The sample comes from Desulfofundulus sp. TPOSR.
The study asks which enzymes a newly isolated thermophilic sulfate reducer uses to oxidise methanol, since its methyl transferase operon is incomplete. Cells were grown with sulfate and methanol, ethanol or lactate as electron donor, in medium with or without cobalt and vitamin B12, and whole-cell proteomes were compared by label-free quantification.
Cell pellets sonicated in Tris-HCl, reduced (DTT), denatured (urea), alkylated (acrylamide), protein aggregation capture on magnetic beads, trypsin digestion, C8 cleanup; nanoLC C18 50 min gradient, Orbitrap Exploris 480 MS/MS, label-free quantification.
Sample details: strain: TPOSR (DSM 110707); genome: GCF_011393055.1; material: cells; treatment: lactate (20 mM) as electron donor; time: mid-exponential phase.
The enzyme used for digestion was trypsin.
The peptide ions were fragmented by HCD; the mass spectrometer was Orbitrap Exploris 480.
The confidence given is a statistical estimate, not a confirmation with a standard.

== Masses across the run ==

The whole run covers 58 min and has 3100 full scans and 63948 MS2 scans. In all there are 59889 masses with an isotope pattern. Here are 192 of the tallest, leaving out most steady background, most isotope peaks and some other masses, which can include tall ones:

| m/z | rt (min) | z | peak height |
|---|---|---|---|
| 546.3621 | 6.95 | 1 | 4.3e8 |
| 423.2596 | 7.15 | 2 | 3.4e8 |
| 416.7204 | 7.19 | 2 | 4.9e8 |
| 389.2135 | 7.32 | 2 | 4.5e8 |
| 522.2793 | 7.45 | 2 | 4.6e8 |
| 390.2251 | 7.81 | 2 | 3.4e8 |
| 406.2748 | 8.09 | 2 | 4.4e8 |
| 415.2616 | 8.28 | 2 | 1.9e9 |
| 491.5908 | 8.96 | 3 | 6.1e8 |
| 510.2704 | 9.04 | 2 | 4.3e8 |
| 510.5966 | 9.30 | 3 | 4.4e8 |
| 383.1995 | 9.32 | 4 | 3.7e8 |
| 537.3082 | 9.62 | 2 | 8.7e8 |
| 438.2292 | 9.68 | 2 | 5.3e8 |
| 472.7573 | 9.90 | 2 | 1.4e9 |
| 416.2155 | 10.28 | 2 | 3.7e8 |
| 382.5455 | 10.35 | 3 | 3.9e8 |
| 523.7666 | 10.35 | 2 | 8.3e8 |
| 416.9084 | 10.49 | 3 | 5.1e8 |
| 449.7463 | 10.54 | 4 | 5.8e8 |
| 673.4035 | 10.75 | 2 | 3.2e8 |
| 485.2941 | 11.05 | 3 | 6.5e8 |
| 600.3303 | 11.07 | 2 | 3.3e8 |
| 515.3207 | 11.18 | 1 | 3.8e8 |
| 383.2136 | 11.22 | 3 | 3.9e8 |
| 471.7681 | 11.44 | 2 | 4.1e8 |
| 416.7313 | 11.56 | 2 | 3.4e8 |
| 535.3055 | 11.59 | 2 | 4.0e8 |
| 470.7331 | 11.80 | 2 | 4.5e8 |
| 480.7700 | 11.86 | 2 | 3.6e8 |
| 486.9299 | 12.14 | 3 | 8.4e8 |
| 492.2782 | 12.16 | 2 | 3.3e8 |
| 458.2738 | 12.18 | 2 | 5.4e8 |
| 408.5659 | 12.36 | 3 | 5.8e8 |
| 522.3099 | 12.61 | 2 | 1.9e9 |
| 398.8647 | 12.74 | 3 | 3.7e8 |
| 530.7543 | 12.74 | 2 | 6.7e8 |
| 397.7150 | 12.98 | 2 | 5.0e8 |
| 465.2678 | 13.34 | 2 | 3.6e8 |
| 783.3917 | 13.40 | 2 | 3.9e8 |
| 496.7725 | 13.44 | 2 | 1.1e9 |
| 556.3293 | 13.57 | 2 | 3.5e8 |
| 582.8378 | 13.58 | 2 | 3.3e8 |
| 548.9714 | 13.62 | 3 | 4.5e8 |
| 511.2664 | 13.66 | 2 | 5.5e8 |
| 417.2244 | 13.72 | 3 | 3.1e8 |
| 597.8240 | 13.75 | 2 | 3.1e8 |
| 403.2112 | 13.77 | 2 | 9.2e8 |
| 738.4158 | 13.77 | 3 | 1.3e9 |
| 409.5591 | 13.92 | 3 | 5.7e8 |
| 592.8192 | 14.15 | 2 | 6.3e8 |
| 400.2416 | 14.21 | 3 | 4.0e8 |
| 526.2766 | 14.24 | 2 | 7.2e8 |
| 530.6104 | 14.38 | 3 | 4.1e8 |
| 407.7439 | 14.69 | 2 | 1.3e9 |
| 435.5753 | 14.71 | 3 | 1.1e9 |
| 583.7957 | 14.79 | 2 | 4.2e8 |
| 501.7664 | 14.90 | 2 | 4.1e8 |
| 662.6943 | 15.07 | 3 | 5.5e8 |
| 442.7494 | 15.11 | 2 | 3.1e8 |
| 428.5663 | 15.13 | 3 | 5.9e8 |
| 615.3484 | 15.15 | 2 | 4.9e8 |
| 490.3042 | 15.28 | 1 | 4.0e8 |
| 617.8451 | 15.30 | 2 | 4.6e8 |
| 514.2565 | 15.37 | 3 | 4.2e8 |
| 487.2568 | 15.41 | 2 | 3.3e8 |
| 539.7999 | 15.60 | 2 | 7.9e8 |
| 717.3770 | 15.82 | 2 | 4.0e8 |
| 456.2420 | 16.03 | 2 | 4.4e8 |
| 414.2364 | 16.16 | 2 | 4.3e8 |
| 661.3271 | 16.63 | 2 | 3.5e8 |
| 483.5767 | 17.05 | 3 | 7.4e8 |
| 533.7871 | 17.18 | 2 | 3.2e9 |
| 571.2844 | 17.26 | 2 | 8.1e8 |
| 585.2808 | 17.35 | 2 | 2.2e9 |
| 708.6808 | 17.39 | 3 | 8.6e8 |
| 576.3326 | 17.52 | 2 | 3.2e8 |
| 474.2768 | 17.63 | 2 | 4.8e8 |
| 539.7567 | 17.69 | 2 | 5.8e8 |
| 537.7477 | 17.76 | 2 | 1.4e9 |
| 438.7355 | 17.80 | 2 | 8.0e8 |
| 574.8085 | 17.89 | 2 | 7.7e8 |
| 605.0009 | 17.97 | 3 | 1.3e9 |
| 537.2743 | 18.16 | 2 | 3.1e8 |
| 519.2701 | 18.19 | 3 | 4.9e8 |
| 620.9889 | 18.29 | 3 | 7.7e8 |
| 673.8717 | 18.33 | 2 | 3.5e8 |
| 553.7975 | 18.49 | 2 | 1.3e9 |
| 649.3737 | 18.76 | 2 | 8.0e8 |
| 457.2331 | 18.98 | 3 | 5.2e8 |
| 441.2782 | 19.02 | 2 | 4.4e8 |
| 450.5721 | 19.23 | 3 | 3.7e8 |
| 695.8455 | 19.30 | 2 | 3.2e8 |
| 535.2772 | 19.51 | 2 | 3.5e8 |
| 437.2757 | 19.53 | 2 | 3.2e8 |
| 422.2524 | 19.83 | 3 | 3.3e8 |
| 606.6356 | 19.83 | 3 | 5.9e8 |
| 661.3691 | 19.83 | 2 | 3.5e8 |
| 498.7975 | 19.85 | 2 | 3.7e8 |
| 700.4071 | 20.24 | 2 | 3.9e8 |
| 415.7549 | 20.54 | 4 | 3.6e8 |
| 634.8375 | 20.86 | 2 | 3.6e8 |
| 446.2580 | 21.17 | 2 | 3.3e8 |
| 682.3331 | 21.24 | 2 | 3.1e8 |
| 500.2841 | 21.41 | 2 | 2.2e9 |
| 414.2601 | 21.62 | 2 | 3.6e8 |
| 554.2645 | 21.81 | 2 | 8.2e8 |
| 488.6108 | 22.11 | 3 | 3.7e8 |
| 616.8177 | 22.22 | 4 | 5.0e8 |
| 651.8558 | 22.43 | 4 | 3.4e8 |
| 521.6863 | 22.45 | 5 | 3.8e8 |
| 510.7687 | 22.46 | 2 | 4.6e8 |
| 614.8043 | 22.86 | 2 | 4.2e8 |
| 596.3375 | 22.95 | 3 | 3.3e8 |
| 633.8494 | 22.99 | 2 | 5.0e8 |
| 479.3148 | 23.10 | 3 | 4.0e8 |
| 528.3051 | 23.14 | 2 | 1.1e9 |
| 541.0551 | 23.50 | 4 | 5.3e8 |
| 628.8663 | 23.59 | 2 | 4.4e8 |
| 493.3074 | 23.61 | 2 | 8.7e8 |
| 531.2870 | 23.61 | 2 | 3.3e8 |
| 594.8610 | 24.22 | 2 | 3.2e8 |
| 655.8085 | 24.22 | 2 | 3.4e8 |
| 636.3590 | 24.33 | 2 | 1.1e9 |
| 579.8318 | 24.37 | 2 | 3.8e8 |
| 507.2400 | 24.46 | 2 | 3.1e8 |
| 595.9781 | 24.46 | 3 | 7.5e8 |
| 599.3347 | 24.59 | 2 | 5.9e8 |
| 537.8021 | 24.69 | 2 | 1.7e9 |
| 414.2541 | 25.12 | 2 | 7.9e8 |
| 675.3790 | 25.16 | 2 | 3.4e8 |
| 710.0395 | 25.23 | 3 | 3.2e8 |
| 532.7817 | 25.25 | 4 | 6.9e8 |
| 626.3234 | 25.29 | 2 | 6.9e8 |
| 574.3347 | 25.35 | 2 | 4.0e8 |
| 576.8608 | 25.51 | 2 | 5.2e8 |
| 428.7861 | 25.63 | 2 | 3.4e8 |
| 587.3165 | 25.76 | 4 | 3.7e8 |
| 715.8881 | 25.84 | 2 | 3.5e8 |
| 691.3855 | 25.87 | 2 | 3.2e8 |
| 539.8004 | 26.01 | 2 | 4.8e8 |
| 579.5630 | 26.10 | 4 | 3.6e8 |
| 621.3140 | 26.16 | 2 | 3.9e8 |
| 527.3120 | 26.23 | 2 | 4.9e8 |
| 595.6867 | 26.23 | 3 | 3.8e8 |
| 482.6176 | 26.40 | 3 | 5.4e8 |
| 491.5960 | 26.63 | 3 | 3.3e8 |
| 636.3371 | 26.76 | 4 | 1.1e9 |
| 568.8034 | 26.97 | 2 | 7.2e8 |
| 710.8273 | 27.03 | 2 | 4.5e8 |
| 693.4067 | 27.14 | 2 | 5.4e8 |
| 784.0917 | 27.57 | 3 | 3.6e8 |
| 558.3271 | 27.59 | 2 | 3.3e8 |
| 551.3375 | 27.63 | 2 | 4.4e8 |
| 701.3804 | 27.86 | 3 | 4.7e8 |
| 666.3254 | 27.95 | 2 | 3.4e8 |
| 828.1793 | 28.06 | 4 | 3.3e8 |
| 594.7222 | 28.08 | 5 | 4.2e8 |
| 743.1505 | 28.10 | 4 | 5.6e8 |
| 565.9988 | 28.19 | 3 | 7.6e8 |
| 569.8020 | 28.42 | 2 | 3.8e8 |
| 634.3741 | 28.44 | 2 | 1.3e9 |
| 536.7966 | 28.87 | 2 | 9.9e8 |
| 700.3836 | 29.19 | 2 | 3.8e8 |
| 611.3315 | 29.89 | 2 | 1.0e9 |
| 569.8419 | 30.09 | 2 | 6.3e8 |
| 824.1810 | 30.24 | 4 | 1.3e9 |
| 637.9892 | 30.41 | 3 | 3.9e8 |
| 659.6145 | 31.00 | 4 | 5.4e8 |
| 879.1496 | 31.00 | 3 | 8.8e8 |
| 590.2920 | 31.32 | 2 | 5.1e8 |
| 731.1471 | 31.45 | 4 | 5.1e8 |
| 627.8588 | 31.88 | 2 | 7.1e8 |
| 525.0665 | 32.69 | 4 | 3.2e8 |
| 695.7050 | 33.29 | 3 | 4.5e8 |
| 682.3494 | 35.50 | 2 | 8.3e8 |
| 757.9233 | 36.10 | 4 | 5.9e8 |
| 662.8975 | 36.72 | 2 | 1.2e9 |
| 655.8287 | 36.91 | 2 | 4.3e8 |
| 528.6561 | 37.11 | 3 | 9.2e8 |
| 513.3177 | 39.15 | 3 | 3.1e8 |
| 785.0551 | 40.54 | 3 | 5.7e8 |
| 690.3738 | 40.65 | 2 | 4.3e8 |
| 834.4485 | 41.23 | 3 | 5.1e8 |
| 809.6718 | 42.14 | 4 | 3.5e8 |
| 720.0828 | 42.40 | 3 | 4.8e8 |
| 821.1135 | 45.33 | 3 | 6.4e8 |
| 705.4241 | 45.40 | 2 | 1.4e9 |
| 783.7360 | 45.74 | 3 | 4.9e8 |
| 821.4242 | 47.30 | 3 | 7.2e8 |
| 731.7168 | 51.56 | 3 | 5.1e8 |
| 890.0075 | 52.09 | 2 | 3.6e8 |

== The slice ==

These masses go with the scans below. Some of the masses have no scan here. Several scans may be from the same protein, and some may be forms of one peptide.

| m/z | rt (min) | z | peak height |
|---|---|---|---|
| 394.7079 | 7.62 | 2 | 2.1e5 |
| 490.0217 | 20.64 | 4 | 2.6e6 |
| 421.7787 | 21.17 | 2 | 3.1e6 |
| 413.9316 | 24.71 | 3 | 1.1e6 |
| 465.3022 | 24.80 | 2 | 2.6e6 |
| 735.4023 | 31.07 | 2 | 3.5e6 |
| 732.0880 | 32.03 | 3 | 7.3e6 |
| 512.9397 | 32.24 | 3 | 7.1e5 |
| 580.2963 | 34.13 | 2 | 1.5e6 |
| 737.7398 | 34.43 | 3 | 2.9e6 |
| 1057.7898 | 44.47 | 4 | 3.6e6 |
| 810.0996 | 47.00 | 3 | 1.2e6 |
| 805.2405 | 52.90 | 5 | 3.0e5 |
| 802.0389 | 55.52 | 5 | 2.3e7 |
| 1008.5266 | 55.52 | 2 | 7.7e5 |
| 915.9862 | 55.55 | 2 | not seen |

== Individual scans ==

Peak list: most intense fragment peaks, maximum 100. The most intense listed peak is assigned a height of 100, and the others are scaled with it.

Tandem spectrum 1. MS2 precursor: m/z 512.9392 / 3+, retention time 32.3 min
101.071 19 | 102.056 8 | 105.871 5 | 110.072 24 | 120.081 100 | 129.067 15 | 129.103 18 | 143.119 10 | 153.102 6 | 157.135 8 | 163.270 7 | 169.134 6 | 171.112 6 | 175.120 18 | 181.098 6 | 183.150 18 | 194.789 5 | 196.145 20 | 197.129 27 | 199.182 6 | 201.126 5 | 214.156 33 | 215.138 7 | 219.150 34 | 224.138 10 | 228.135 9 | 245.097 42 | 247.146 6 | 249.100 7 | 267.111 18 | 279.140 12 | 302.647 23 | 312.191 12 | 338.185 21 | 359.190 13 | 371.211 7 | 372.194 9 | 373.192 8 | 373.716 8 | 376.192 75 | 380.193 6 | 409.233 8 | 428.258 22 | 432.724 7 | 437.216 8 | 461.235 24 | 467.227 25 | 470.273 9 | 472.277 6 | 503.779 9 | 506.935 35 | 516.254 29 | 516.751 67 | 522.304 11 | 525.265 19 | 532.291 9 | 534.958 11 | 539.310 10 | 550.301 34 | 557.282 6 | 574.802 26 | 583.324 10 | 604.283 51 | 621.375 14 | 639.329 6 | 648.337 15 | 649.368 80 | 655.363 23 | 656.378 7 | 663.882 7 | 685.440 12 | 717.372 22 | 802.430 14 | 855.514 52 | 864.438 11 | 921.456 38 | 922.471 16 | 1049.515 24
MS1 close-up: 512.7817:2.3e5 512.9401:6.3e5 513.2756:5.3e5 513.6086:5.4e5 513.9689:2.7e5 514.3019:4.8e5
Proposed sequence: QIFVQGFLHEYR (high, 99%)
Source protein: histidine kinase (SAMN02745219_00278, A0A1M6B299, Desulfofundulus thermosubterraneus)
Peak annotations:
175.120  y1
338.185  y2
467.227  y3
604.283  y4
302.647  y4^2+
717.372  y5
359.190  y5^2+
864.438  y6
432.724  y6^2+
921.456  y7
461.235  y7^2+
1049.515  y8
525.265  y8^2+
574.802  y9^2+
648.337  y10^2+
516.254  y8-H2O^2+
516.751  y8-NH3^2+
639.329  y10-H2O^2+
224.138  b2-H2O
371.211  b3-H2O
372.194  b3-NH3
655.363  b6-H2O
802.430  b7-H2O
101.071  a1
214.156  a2
506.935  precursor-H2O^3+
219.150  internal FV-CO
228.135  internal VQ
247.146  internal FV
249.100  internal HE-H2O
267.111  internal HE
380.193  internal LHE
102.056  Imm-E
110.072  Imm-H
120.081  Imm-F

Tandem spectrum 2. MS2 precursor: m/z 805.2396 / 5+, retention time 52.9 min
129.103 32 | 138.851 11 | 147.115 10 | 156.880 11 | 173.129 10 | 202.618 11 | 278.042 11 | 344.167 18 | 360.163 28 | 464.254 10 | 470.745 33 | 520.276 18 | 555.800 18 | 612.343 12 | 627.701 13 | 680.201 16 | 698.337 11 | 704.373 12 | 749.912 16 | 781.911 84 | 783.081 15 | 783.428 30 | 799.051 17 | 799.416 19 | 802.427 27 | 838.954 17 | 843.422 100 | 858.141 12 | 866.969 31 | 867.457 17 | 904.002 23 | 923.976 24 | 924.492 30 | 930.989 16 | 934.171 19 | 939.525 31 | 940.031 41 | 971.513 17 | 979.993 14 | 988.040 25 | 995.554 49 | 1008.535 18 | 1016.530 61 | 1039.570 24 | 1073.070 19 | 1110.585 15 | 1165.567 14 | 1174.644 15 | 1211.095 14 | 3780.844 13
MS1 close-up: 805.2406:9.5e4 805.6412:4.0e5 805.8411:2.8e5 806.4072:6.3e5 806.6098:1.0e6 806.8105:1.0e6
Proposed sequence: KVNGESLDPVALVEKLNALGGANGIGVVDM(ox)VENRLVGMK (medium, 70%); or KVNGESLDPVALVEKLNALGGANGIGVVDMVENRLVGM(ox)K (very low, 15%)
Same sequence; the site is what is uncertain.
Source protein: Argininosuccinate synthase (argG, A0A1M6J1U4, Desulfofundulus thermosubterraneus)
Peak annotations for the leading candidate:
147.115  y1
781.911  y14^2+
866.969  y16^2+
923.976  y17^2+
1016.530  y20^2+
1073.070  y21^2+
971.513  y28^3+
843.422  b8
470.745  b9^2+
520.276  b10^2+
1110.585  b11
555.800  b11^2+
612.343  b12^2+
904.002  b17^2+
939.525  b18^2+
783.081  b24^3+
129.103  y1-H2O
749.912  y14-CH4SO^2+
930.989  b18-NH3^2+
940.031  b18^2+ isotope

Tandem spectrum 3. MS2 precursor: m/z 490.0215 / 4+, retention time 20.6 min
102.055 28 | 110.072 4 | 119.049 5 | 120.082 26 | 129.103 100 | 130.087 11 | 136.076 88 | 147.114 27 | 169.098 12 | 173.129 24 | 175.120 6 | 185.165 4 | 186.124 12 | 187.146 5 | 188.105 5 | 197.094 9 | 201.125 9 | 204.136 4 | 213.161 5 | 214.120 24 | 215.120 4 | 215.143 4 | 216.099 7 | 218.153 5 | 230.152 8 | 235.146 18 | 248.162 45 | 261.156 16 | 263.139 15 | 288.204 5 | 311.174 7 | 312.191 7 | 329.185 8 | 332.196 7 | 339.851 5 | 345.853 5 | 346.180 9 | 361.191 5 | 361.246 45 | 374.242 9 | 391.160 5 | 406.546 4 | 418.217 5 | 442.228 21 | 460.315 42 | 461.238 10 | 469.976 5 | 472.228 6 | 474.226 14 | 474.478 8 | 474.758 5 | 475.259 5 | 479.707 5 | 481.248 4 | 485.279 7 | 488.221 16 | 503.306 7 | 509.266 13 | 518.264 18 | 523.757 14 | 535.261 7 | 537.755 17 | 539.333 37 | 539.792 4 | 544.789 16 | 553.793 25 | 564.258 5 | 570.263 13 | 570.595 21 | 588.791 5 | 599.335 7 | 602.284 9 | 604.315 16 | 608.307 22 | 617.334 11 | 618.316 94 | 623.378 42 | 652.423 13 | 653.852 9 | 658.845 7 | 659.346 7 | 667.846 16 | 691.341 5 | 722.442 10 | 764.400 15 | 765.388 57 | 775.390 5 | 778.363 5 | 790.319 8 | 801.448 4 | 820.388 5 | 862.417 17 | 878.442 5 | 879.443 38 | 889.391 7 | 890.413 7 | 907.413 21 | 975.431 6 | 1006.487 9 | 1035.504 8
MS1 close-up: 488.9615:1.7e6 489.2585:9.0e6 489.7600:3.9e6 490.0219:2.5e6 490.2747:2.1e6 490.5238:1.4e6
Proposed sequence: no confident match

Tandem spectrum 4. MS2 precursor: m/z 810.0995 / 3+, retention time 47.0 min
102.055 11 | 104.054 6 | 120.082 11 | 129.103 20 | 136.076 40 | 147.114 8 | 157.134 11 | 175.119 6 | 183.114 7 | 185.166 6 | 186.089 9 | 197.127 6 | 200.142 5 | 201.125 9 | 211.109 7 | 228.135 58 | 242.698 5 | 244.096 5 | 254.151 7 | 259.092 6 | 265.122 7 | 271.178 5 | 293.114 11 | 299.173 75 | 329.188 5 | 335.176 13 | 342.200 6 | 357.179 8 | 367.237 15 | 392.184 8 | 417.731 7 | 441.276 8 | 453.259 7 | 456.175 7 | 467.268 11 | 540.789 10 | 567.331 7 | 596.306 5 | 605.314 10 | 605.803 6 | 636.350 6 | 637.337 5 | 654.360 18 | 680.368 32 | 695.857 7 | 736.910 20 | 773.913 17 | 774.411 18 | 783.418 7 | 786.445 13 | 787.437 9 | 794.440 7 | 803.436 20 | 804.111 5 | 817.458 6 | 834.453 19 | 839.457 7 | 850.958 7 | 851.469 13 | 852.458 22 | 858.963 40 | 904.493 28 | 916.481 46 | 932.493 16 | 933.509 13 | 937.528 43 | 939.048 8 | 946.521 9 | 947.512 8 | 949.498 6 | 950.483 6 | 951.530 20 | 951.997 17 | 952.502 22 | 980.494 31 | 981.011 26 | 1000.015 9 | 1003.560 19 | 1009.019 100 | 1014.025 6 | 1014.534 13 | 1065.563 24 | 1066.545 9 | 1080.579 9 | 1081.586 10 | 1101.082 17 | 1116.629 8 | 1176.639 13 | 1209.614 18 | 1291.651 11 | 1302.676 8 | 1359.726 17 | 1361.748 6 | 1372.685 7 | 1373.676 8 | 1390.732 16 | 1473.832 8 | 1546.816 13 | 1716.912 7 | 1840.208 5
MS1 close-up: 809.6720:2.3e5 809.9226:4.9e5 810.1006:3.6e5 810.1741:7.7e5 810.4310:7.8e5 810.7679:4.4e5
Proposed sequence: LNALGGAN(deam)GIGVVDMVENRLVGMK (high, 99%)
Source protein: Argininosuccinate synthase (argG, A0A1M6J1U4, Desulfofundulus thermosubterraneus)
Peak annotations:
147.114  y1
335.176  y3
946.521  y8
1176.639  y10
1291.651  y11
1390.732  y12
695.857  y12^2+
1546.816  y14
773.913  y14^2+
1716.912  y16
858.963  y16^2+
916.481  y17^2+
951.997  y18^2+
980.494  y19^2+
1009.019  y20^2+
1065.563  y21^2+
1101.082  y22^2+
228.135  b2
299.173  b3
129.103  y1-H2O
1373.676  y12-NH3
1000.015  y20-H2O^2+
211.109  b2-NH3
200.142  a2
271.178  a3
186.089  internal NA
244.096  internal EN
357.179  internal AN(deam)GI
102.055  Imm-E
104.054  Imm-M
774.411  y14^2+ isotope
952.502  y18^2+ isotope

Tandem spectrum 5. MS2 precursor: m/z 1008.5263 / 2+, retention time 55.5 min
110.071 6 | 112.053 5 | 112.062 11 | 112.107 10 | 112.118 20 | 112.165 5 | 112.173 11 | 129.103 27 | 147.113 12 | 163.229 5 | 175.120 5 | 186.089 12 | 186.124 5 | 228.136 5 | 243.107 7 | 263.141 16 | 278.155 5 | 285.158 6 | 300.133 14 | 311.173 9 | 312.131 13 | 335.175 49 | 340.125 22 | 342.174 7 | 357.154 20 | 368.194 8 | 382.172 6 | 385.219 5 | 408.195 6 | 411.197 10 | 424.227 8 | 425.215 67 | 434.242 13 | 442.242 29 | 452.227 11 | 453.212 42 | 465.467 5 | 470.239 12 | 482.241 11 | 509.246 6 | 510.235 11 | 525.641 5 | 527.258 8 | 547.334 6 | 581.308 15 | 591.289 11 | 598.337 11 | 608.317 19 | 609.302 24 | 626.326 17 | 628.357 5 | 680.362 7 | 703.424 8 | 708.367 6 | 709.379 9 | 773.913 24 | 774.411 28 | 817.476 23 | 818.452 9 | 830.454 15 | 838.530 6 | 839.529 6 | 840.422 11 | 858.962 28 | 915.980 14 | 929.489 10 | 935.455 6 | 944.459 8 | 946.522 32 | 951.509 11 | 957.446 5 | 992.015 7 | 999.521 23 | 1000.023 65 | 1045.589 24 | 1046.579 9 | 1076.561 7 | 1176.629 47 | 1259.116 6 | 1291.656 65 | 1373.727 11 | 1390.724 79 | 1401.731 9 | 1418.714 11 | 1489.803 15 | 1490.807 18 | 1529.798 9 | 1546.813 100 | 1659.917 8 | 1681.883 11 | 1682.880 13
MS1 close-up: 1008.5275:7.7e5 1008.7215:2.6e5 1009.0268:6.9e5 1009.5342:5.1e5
Relative to scan 4, the neutral mass is about 412.24 Da lighter. The peaks in common include that scan's y3, y8, y10, y11, y12, y14, y14^2+ and y16^2+.
Proposed sequence: GGANGIGVVDMVENRLVGMK (high, 99%)
Source protein: Argininosuccinate synthase (argG, A0A1M6J1U4, Desulfofundulus thermosubterraneus)
Peak annotations:
147.113  y1
278.155  y2
335.175  y3
434.242  y4
547.334  y5
703.424  y6
817.476  y7
946.522  y8
1045.589  y9
1176.629  y10
1291.656  y11
1390.724  y12
1489.803  y13
1546.813  y14
773.913  y14^2+
1659.917  y15
830.454  y15^2+
858.962  y16^2+
915.980  y17^2+
951.509  y18^2+
186.089  b3
300.133  b4
357.154  b5
470.239  b6
527.258  b7
626.326  b8
840.422  b10
1681.883  b17
935.455  b19^2+
129.103  y1-H2O
929.489  y8-NH3
1529.798  y14-NH3
340.125  b5-NH3
452.227  b6-H2O
453.212  b6-NH3
509.246  b7-H2O
510.235  b7-NH3
608.317  b8-H2O
609.302  b8-NH3
708.367  b9-NH3
442.242  a6
598.337  a8
999.521  precursor-H2O^2+
1000.023  precursor-NH3^2+
228.136  internal GIG
285.158  internal NGI
774.411  y14^2+ isotope
1490.807  y13 isotope
1682.880  b17 isotope

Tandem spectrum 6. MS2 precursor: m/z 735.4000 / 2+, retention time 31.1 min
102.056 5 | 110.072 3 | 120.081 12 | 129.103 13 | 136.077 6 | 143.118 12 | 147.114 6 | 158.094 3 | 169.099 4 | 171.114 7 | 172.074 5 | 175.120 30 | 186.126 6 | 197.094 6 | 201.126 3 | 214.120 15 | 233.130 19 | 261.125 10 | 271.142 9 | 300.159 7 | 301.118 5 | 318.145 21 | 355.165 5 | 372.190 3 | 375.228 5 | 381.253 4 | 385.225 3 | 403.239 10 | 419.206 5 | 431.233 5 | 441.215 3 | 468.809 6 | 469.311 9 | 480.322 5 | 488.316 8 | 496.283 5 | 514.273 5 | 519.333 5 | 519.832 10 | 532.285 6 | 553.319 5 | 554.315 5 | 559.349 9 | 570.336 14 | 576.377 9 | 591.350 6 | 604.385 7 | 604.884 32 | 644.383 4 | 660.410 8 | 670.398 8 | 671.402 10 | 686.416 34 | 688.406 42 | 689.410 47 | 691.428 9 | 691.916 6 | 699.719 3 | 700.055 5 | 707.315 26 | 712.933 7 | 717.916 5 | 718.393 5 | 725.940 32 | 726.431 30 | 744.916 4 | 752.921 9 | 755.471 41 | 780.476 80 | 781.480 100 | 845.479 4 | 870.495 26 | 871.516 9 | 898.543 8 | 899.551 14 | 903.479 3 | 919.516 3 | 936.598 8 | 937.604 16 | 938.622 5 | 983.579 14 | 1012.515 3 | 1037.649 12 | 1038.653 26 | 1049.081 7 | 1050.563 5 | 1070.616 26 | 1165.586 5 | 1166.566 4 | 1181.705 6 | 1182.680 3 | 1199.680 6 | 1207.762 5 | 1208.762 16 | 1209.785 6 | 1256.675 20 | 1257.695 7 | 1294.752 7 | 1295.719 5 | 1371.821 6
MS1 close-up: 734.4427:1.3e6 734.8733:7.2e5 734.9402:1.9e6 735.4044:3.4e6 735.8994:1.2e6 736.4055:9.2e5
Proposed sequence: VNGESLDPVALVEK (high, 99%)
Source protein: Argininosuccinate synthase (argG, A0A1M6J1U4, Desulfofundulus thermosubterraneus)
Peak annotations:
147.114  y1
375.228  y3
488.316  y4
559.349  y5
755.471  y7
870.495  y8
983.579  y9
1070.616  y10
1199.680  y11
1256.675  y12
214.120  b2
271.142  b3
129.103  y1-H2O
197.094  b2-NH3
186.126  a2
102.056  Imm-E
Probable second peptide in the scan: FRDFGQLFGPER, 2+, precursor 734.87. Ions: y1 175.120, b3 419.206, y6 718.393, y8 903.479, b10 1165.586

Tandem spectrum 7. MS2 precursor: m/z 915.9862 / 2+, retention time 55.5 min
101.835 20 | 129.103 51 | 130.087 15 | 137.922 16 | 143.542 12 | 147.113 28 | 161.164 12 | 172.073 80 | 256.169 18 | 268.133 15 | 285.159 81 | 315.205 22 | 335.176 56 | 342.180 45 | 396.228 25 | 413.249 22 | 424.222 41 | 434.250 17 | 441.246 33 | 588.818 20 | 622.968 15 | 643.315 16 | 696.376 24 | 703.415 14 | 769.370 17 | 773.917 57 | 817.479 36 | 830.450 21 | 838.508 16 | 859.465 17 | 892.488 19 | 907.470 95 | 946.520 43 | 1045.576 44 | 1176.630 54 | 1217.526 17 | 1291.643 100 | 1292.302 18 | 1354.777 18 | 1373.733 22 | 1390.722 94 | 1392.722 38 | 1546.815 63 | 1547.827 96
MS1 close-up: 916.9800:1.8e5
Relative to scan 5, the neutral mass is about 185.08 Da lighter. Recurring here: scan 5's y8, y9, y10, y11, y12, y14, y14^2+ and y15^2+. Moved by the same mass: scan 5's b5 to 172.073 (b2 here), b6 to 285.159 (b3 here), b7 to 342.180 (b4 here), b8 to 441.246 (b5 here).
Proposed sequence: NGIGVVDMVENRLVGMK (high, 99%)
Source protein: Argininosuccinate synthase (argG, A0A1M6J1U4, Desulfofundulus thermosubterraneus)
Peak annotations:
147.113  y1
335.176  y3
434.250  y4
817.479  y7
946.520  y8
1045.576  y9
1176.630  y10
588.818  y10^2+
1291.643  y11
1390.722  y12
1546.815  y14
773.917  y14^2+
830.450  y15^2+
172.073  b2
285.159  b3
342.180  b4
441.246  b5
129.103  y1-H2O
130.087  y1-NH3
268.133  b3-NH3
424.222  b5-NH3
769.370  b8-NH3
413.249  a5
907.470  precursor-NH3^2+
256.169  internal GVV
1547.827  y14 isotope

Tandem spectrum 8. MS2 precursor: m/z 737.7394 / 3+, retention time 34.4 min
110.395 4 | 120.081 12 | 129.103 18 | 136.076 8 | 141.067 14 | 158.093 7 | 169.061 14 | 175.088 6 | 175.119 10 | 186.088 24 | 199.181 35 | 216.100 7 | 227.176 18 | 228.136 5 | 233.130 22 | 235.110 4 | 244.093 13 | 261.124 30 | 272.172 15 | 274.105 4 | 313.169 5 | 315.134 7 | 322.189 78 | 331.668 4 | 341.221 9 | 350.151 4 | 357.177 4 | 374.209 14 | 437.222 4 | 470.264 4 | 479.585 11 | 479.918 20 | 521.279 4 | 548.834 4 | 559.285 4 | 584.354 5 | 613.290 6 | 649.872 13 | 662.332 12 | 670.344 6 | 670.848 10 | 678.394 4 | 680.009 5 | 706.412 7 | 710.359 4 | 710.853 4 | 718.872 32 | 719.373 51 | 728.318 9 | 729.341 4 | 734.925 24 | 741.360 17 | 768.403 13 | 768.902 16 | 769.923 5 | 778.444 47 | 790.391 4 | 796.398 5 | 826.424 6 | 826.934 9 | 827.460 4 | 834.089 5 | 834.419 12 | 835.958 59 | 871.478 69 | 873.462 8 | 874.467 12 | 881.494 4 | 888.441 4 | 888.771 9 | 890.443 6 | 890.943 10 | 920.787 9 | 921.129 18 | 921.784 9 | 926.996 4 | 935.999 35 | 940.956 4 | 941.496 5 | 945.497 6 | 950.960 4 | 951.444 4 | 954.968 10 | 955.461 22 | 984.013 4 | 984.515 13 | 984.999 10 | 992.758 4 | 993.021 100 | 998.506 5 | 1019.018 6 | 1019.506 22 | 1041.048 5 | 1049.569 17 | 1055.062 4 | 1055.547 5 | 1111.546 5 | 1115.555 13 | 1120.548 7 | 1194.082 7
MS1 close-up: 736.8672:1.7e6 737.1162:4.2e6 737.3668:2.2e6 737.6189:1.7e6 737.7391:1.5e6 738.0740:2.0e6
Proposed sequence: ILNEADSGLMAVVASQRPLAR (high, 99%)
Source protein: histidine kinase (SAMN02745219_00278, A0A1M6B299, Desulfofundulus thermosubterraneus)
Peak annotations:
175.119  y1
548.834  y10^2+
584.354  y11^2+
649.872  y12^2+
706.412  y13^2+
734.925  y14^2+
778.444  y15^2+
835.958  y16^2+
871.478  y17^2+
935.999  y18^2+
993.021  y19^2+
1049.569  y20^2+
227.176  b2
341.221  b3
470.264  b4
1115.555  b11
926.996  b18^2+
158.093  y1-NH3
881.494  y8-NH3
769.923  y15-NH3^2+
984.013  y19-H2O^2+
984.515  y19-NH3^2+
1041.048  y20-NH3^2+
199.181  a2
274.105  internal ADS
315.134  internal NEA
357.177  internal LNE

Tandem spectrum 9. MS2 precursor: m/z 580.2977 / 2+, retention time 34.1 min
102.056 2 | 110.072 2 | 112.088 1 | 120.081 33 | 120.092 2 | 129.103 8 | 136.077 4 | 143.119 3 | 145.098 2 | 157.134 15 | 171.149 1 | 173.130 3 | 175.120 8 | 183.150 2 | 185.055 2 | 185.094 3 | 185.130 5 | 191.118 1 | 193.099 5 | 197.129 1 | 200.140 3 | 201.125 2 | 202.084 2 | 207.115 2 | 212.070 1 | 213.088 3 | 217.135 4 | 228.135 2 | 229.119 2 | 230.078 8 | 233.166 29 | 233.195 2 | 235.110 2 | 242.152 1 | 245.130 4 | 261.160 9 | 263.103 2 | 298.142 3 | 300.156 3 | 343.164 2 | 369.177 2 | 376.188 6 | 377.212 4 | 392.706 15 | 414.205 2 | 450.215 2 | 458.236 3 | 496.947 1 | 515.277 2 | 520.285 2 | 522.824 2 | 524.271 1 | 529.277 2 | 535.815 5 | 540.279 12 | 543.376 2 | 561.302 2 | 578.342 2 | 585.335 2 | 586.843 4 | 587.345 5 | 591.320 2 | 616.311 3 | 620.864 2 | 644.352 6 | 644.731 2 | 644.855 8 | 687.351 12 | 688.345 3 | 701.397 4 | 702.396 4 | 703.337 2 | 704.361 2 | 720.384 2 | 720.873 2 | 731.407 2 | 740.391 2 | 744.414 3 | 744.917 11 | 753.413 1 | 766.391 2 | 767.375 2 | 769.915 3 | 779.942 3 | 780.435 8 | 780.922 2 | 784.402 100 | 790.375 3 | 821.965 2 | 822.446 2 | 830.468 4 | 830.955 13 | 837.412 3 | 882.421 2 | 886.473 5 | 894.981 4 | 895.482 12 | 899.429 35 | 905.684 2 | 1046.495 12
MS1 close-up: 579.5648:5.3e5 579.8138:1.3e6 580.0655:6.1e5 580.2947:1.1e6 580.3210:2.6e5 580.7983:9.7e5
Proposed sequence: IFDPFYTTR (high, 99%)
Source protein: histidine kinase (SAMN02745219_00278, A0A1M6B299, Desulfofundulus thermosubterraneus)
Peak annotations:
175.120  y1
377.212  y3
540.279  y4
687.351  y5
784.402  y6
392.706  y6^2+
899.429  y7
450.215  y7^2+
1046.495  y8
261.160  b2
376.188  b3
766.391  y6-H2O
767.375  y6-NH3
233.166  a2
185.094  internal DP-CO
213.088  internal DP
217.135  internal PF-CO
235.110  internal FD-CO
245.130  internal PF
263.103  internal FD
112.088  Imm-R-NH3
120.081  Imm-F
136.077  Imm-Y

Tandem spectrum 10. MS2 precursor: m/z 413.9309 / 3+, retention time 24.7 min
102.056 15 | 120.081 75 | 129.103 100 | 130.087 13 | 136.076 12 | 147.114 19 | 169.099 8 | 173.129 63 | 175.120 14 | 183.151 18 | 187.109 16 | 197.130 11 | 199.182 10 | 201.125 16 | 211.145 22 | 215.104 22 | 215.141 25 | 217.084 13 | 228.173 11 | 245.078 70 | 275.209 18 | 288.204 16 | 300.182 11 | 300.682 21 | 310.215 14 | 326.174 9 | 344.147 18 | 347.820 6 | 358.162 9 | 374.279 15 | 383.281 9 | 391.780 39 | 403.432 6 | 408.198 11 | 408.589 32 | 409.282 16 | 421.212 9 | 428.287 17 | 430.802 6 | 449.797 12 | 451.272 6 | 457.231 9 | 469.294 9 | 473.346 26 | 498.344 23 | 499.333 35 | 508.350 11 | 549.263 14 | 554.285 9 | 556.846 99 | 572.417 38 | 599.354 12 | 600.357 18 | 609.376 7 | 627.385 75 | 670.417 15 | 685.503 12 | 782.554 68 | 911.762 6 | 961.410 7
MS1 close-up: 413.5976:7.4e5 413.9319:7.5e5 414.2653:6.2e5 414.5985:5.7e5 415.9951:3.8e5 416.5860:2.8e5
Proposed sequence: no peptide assigned

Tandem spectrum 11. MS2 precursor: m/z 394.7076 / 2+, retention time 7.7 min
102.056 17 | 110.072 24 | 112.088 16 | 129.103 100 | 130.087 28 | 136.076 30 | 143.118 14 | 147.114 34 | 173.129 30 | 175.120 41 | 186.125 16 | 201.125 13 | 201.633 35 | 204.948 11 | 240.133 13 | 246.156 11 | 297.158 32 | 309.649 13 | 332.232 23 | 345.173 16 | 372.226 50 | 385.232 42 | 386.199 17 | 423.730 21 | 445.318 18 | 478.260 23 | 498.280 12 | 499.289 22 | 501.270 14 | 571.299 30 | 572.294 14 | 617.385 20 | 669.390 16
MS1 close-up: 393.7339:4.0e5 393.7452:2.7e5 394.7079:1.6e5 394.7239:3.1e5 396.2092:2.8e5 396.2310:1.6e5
Proposed sequence: unassigned

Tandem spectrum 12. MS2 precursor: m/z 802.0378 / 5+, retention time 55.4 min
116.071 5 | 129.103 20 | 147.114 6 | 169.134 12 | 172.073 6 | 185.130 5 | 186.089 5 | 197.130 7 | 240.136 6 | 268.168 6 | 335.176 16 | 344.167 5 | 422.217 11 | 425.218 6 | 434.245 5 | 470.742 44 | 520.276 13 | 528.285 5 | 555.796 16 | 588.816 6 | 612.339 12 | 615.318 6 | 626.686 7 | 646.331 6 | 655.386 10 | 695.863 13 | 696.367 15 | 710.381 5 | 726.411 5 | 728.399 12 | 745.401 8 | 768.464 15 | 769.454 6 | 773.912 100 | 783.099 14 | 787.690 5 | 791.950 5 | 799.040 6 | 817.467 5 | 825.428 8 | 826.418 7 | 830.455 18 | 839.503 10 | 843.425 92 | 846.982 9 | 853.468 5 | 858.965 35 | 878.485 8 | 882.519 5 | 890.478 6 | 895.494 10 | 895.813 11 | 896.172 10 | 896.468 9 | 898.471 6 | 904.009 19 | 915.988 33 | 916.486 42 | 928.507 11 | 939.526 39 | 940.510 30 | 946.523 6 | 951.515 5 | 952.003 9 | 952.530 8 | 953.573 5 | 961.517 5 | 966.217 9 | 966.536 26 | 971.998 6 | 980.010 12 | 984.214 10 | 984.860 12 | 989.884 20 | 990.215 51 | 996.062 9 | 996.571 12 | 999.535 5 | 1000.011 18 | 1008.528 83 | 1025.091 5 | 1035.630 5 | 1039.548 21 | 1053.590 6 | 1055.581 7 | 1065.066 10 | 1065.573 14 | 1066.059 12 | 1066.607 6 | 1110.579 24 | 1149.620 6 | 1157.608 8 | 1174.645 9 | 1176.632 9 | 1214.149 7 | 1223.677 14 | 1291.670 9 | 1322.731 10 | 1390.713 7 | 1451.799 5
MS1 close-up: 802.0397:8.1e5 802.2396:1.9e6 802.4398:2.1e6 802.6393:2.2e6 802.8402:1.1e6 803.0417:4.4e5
Against scan 5, the neutral mass is about 1990.11 Da heavier. The two peak together, so the shorter may have broken off the longer in the ion source. Recurring here: scan 5's y10, y11, y12, y14^2+, y15^2+, y16^2+, y17^2+ and y18^2+.
Proposed sequence: KVNGESLDPVALVEKLNALGGANGIGVVDMVENRLVGMK (high, 99%)
Source protein: Argininosuccinate synthase (argG, A0A1M6J1U4, Desulfofundulus thermosubterraneus)
Peak annotations:
147.114  y1
335.176  y3
434.245  y4
817.467  y7
946.523  y8
1176.632  y10
588.816  y10^2+
1291.670  y11
646.331  y11^2+
1390.713  y12
695.863  y12^2+
745.401  y13^2+
773.912  y14^2+
830.455  y15^2+
858.965  y16^2+
915.988  y17^2+
951.515  y18^2+
980.010  y19^2+
1008.528  y20^2+
1065.066  y21^2+
710.381  y21^3+
1157.608  y23^2+
1214.149  y24^2+
895.494  y26^3+
928.507  y27^3+
966.217  y28^3+
989.884  y29^3+
528.285  b5
615.318  b6
728.399  b7
843.425  b8
422.217  b8^2+
470.742  b9^2+
1039.548  b10
520.276  b10^2+
1110.579  b11
555.796  b11^2+
1223.677  b12
612.339  b12^2+
1322.731  b13
1451.799  b14
846.982  b16^2+
904.009  b17^2+
939.526  b18^2+
626.686  b18^3+
996.062  b19^2+
783.099  b24^3+
129.103  y1-H2O
999.535  y20-H2O^2+
1000.011  y20-NH3^2+
169.134  internal PV-CO
172.073  internal NG
185.130  internal AL
186.089  internal NA
197.130  internal PV
268.168  internal PVA
696.367  y12^2+ isotope
916.486  y17^2+ isotope
990.215  y29^3+ isotope
996.571  b19^2+ isotope
1065.573  y21^2+ isotope

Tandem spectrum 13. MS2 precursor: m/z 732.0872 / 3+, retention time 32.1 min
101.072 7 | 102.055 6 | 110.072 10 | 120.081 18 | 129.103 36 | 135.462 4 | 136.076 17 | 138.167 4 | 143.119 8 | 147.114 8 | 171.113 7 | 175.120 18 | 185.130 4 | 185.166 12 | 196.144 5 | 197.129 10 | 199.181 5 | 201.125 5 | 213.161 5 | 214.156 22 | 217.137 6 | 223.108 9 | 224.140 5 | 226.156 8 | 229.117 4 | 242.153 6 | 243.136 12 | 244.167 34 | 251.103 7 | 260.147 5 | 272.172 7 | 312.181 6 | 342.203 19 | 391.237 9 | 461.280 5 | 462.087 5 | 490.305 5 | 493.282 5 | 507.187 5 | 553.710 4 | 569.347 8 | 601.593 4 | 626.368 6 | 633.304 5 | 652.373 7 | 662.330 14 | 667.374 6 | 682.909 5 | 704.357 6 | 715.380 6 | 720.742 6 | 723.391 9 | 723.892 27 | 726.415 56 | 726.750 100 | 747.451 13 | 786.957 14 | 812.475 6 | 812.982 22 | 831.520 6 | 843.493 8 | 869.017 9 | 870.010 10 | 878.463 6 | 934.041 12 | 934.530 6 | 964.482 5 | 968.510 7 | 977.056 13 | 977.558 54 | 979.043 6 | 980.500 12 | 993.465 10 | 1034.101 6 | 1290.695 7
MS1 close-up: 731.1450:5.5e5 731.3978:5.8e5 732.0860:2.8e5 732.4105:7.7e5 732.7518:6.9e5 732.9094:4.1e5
Proposed sequence: not identified

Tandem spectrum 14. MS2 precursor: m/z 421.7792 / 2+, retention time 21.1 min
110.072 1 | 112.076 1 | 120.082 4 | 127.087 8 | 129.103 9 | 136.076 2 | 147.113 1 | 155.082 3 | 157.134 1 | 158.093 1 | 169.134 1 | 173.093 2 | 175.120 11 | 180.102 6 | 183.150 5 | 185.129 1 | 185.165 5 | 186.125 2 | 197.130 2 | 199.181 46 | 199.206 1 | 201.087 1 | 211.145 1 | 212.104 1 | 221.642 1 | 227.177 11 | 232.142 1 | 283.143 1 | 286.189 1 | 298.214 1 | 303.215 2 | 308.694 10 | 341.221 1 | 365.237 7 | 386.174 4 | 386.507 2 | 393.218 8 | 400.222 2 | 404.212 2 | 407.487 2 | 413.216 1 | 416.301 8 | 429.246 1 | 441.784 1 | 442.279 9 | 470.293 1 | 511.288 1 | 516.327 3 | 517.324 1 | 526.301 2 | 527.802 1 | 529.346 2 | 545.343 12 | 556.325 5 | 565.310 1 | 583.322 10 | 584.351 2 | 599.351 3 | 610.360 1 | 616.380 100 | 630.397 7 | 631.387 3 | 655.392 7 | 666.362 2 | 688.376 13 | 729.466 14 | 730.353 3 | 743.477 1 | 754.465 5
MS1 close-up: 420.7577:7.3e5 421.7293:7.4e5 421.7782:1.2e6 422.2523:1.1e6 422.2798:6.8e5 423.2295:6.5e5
Proposed sequence: LIAELRK (fairly high, 95%)
Source protein: Electron transfer flavoprotein subunit alpha/FixB family protein (GFC01_14425, A0A6N7ITQ2, Desulfofundulus thermobenzoicus)
Peak annotations:
147.113  y1
303.215  y2
416.301  y3
545.343  y4
616.380  y5
308.694  y5^2+
729.466  y6
365.237  y6^2+
227.177  b2
298.214  b3
129.103  y1-H2O
286.189  y2-NH3
599.351  y5-NH3
199.181  a2
157.134  internal IA-CO
173.093  internal AE-CO
185.129  internal IA
201.087  internal AE

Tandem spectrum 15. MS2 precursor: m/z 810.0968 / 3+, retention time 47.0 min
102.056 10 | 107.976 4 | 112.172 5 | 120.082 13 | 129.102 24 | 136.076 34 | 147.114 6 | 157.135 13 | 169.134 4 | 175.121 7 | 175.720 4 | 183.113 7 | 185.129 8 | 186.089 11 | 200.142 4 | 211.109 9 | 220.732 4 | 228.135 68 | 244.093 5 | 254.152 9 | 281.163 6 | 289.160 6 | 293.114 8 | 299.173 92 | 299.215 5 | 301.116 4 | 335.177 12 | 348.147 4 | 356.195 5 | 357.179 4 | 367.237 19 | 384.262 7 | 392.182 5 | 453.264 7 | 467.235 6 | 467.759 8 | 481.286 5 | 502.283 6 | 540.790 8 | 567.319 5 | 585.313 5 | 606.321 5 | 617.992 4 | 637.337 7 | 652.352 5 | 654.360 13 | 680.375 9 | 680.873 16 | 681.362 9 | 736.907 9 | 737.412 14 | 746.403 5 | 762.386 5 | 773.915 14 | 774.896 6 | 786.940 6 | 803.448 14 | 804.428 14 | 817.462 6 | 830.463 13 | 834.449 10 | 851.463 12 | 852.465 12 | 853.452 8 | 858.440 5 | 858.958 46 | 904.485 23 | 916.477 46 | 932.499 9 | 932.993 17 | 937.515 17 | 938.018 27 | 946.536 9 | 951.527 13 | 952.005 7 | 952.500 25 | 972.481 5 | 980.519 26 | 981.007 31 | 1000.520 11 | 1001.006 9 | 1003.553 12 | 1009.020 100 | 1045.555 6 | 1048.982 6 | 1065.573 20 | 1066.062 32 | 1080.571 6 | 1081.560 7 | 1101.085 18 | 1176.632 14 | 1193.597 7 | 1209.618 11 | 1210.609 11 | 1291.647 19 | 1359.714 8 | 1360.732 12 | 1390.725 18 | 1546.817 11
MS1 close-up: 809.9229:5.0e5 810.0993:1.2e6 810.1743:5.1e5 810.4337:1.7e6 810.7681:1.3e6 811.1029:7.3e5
Same precursor as scan 4 and at about the same time. The peaks in common include scan 4's y14, y14^2+, y16^2+, y17^2+, y18^2+, y20^2+, y21^2+ and y22^2+.
Proposed sequence: LNALGGAN(deam)GIGVVDMVENRLVGMK (high, 98%)
Source protein: Argininosuccinate synthase (argG, A0A1M6J1U4, Desulfofundulus thermosubterraneus)
Peak annotations:
147.114  y1
335.177  y3
817.462  y7
946.536  y8
1176.632  y10
1291.647  y11
1390.725  y12
1546.817  y14
773.915  y14^2+
830.463  y15^2+
858.958  y16^2+
916.477  y17^2+
952.005  y18^2+
980.519  y19^2+
1009.020  y20^2+
1065.573  y21^2+
1101.085  y22^2+
228.135  b2
299.173  b3
129.102  y1-H2O
637.337  y11-H2O^2+
1000.520  y20-NH3^2+
211.109  b2-NH3
281.163  b3-H2O
200.142  a2
804.428  precursor-NH3^3+
157.135  internal AL-CO
185.129  internal AL
186.089  internal NA
244.093  internal EN
301.116  internal GGAN(deam)
356.195  internal NALG
357.179  internal AN(deam)GI
102.056  Imm-E

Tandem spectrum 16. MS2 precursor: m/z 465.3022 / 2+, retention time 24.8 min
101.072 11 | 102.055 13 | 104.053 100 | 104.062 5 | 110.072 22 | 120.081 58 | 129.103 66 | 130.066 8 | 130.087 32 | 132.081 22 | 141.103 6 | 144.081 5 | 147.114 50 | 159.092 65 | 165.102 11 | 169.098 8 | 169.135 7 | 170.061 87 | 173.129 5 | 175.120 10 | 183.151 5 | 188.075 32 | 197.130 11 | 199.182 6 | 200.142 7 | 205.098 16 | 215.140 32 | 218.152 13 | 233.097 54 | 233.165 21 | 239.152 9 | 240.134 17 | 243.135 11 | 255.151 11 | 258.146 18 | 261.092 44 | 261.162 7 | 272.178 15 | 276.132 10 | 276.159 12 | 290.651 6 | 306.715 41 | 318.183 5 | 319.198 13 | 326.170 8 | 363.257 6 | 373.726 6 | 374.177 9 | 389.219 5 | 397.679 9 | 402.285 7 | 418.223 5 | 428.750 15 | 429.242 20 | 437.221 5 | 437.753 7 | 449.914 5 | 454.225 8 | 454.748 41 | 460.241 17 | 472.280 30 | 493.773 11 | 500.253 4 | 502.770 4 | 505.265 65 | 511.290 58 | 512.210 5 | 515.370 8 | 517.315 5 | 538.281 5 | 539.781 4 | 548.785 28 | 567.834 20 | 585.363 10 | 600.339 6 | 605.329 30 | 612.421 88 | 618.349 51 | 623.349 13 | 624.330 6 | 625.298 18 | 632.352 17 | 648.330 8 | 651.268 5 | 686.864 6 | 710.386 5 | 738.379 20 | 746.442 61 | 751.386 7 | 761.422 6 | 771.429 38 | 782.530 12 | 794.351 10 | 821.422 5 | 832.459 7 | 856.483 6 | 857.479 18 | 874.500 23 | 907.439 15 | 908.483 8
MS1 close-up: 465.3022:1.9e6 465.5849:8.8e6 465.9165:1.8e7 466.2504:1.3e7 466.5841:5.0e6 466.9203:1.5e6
Proposed sequence: FGLPLKVR (medium, 80%)
Source protein: Argininosuccinate synthase (argG, A0A1M6J1U4, Desulfofundulus thermosubterraneus), if the peptide is right
Peak annotations:
175.120  y1
402.285  y3
515.370  y4
612.421  y5
306.715  y5^2+
363.257  y6^2+
782.530  y7
205.098  b2
318.183  b3
120.081  Imm-F

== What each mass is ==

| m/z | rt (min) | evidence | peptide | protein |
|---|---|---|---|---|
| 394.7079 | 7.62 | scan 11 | unknown | - |
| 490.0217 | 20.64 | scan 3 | unknown | - |
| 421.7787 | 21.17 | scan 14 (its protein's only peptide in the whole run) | LIAELRK | Electron transfer flavoprotein subunit alpha/FixB family protein (A0A6N7ITQ2) (rests on one peptide) |
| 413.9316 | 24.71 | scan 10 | unknown | - |
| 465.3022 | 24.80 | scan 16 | FGLPLKVR (uncertain) | argG, if the peptide is right |
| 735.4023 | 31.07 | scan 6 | VNGESLDPVALVEK | argG |
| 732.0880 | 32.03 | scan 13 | unknown | - |
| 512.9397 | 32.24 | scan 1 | QIFVQGFLHEYR | histidine kinase (A0A1M6B299) |
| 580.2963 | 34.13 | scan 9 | IFDPFYTTR | histidine kinase (A0A1M6B299) |
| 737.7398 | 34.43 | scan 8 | ILNEADSGLMAVVASQRPLAR | histidine kinase (A0A1M6B299) |
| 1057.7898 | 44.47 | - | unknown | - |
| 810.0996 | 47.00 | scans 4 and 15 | LNALGGAN(deam)GIGVVDMVENRLVGMK | argG |
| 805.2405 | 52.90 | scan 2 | KVNGESLDPVALVEKLNALGGANGIGVVDM(ox)VENRLVGMK (site uncertain) | argG |
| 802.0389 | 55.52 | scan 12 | KVNGESLDPVALVEKLNALGGANGIGVVDMVENRLVGMK | argG |
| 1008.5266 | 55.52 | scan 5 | GGANGIGVVDMVENRLVGMK | argG |
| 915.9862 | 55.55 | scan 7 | NGIGVVDMVENRLVGMK | argG |

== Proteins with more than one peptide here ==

- Scans 1, 8 and 9: 3 peptides of histidine kinase (SAMN02745219_00278, A0A1M6B299, Desulfofundulus thermosubterraneus). These scans cover residues 116-127, 141-161 and 454-462 of its 518 residues.
- Scans 2, 4, 5, 6, 7, 12 and 15: 5 peptides of Argininosuccinate synthase (argG, A0A1M6J1U4, Desulfofundulus thermosubterraneus). These scans cover residues 228-266 of its 403 residues. Scan 16 may belong here too.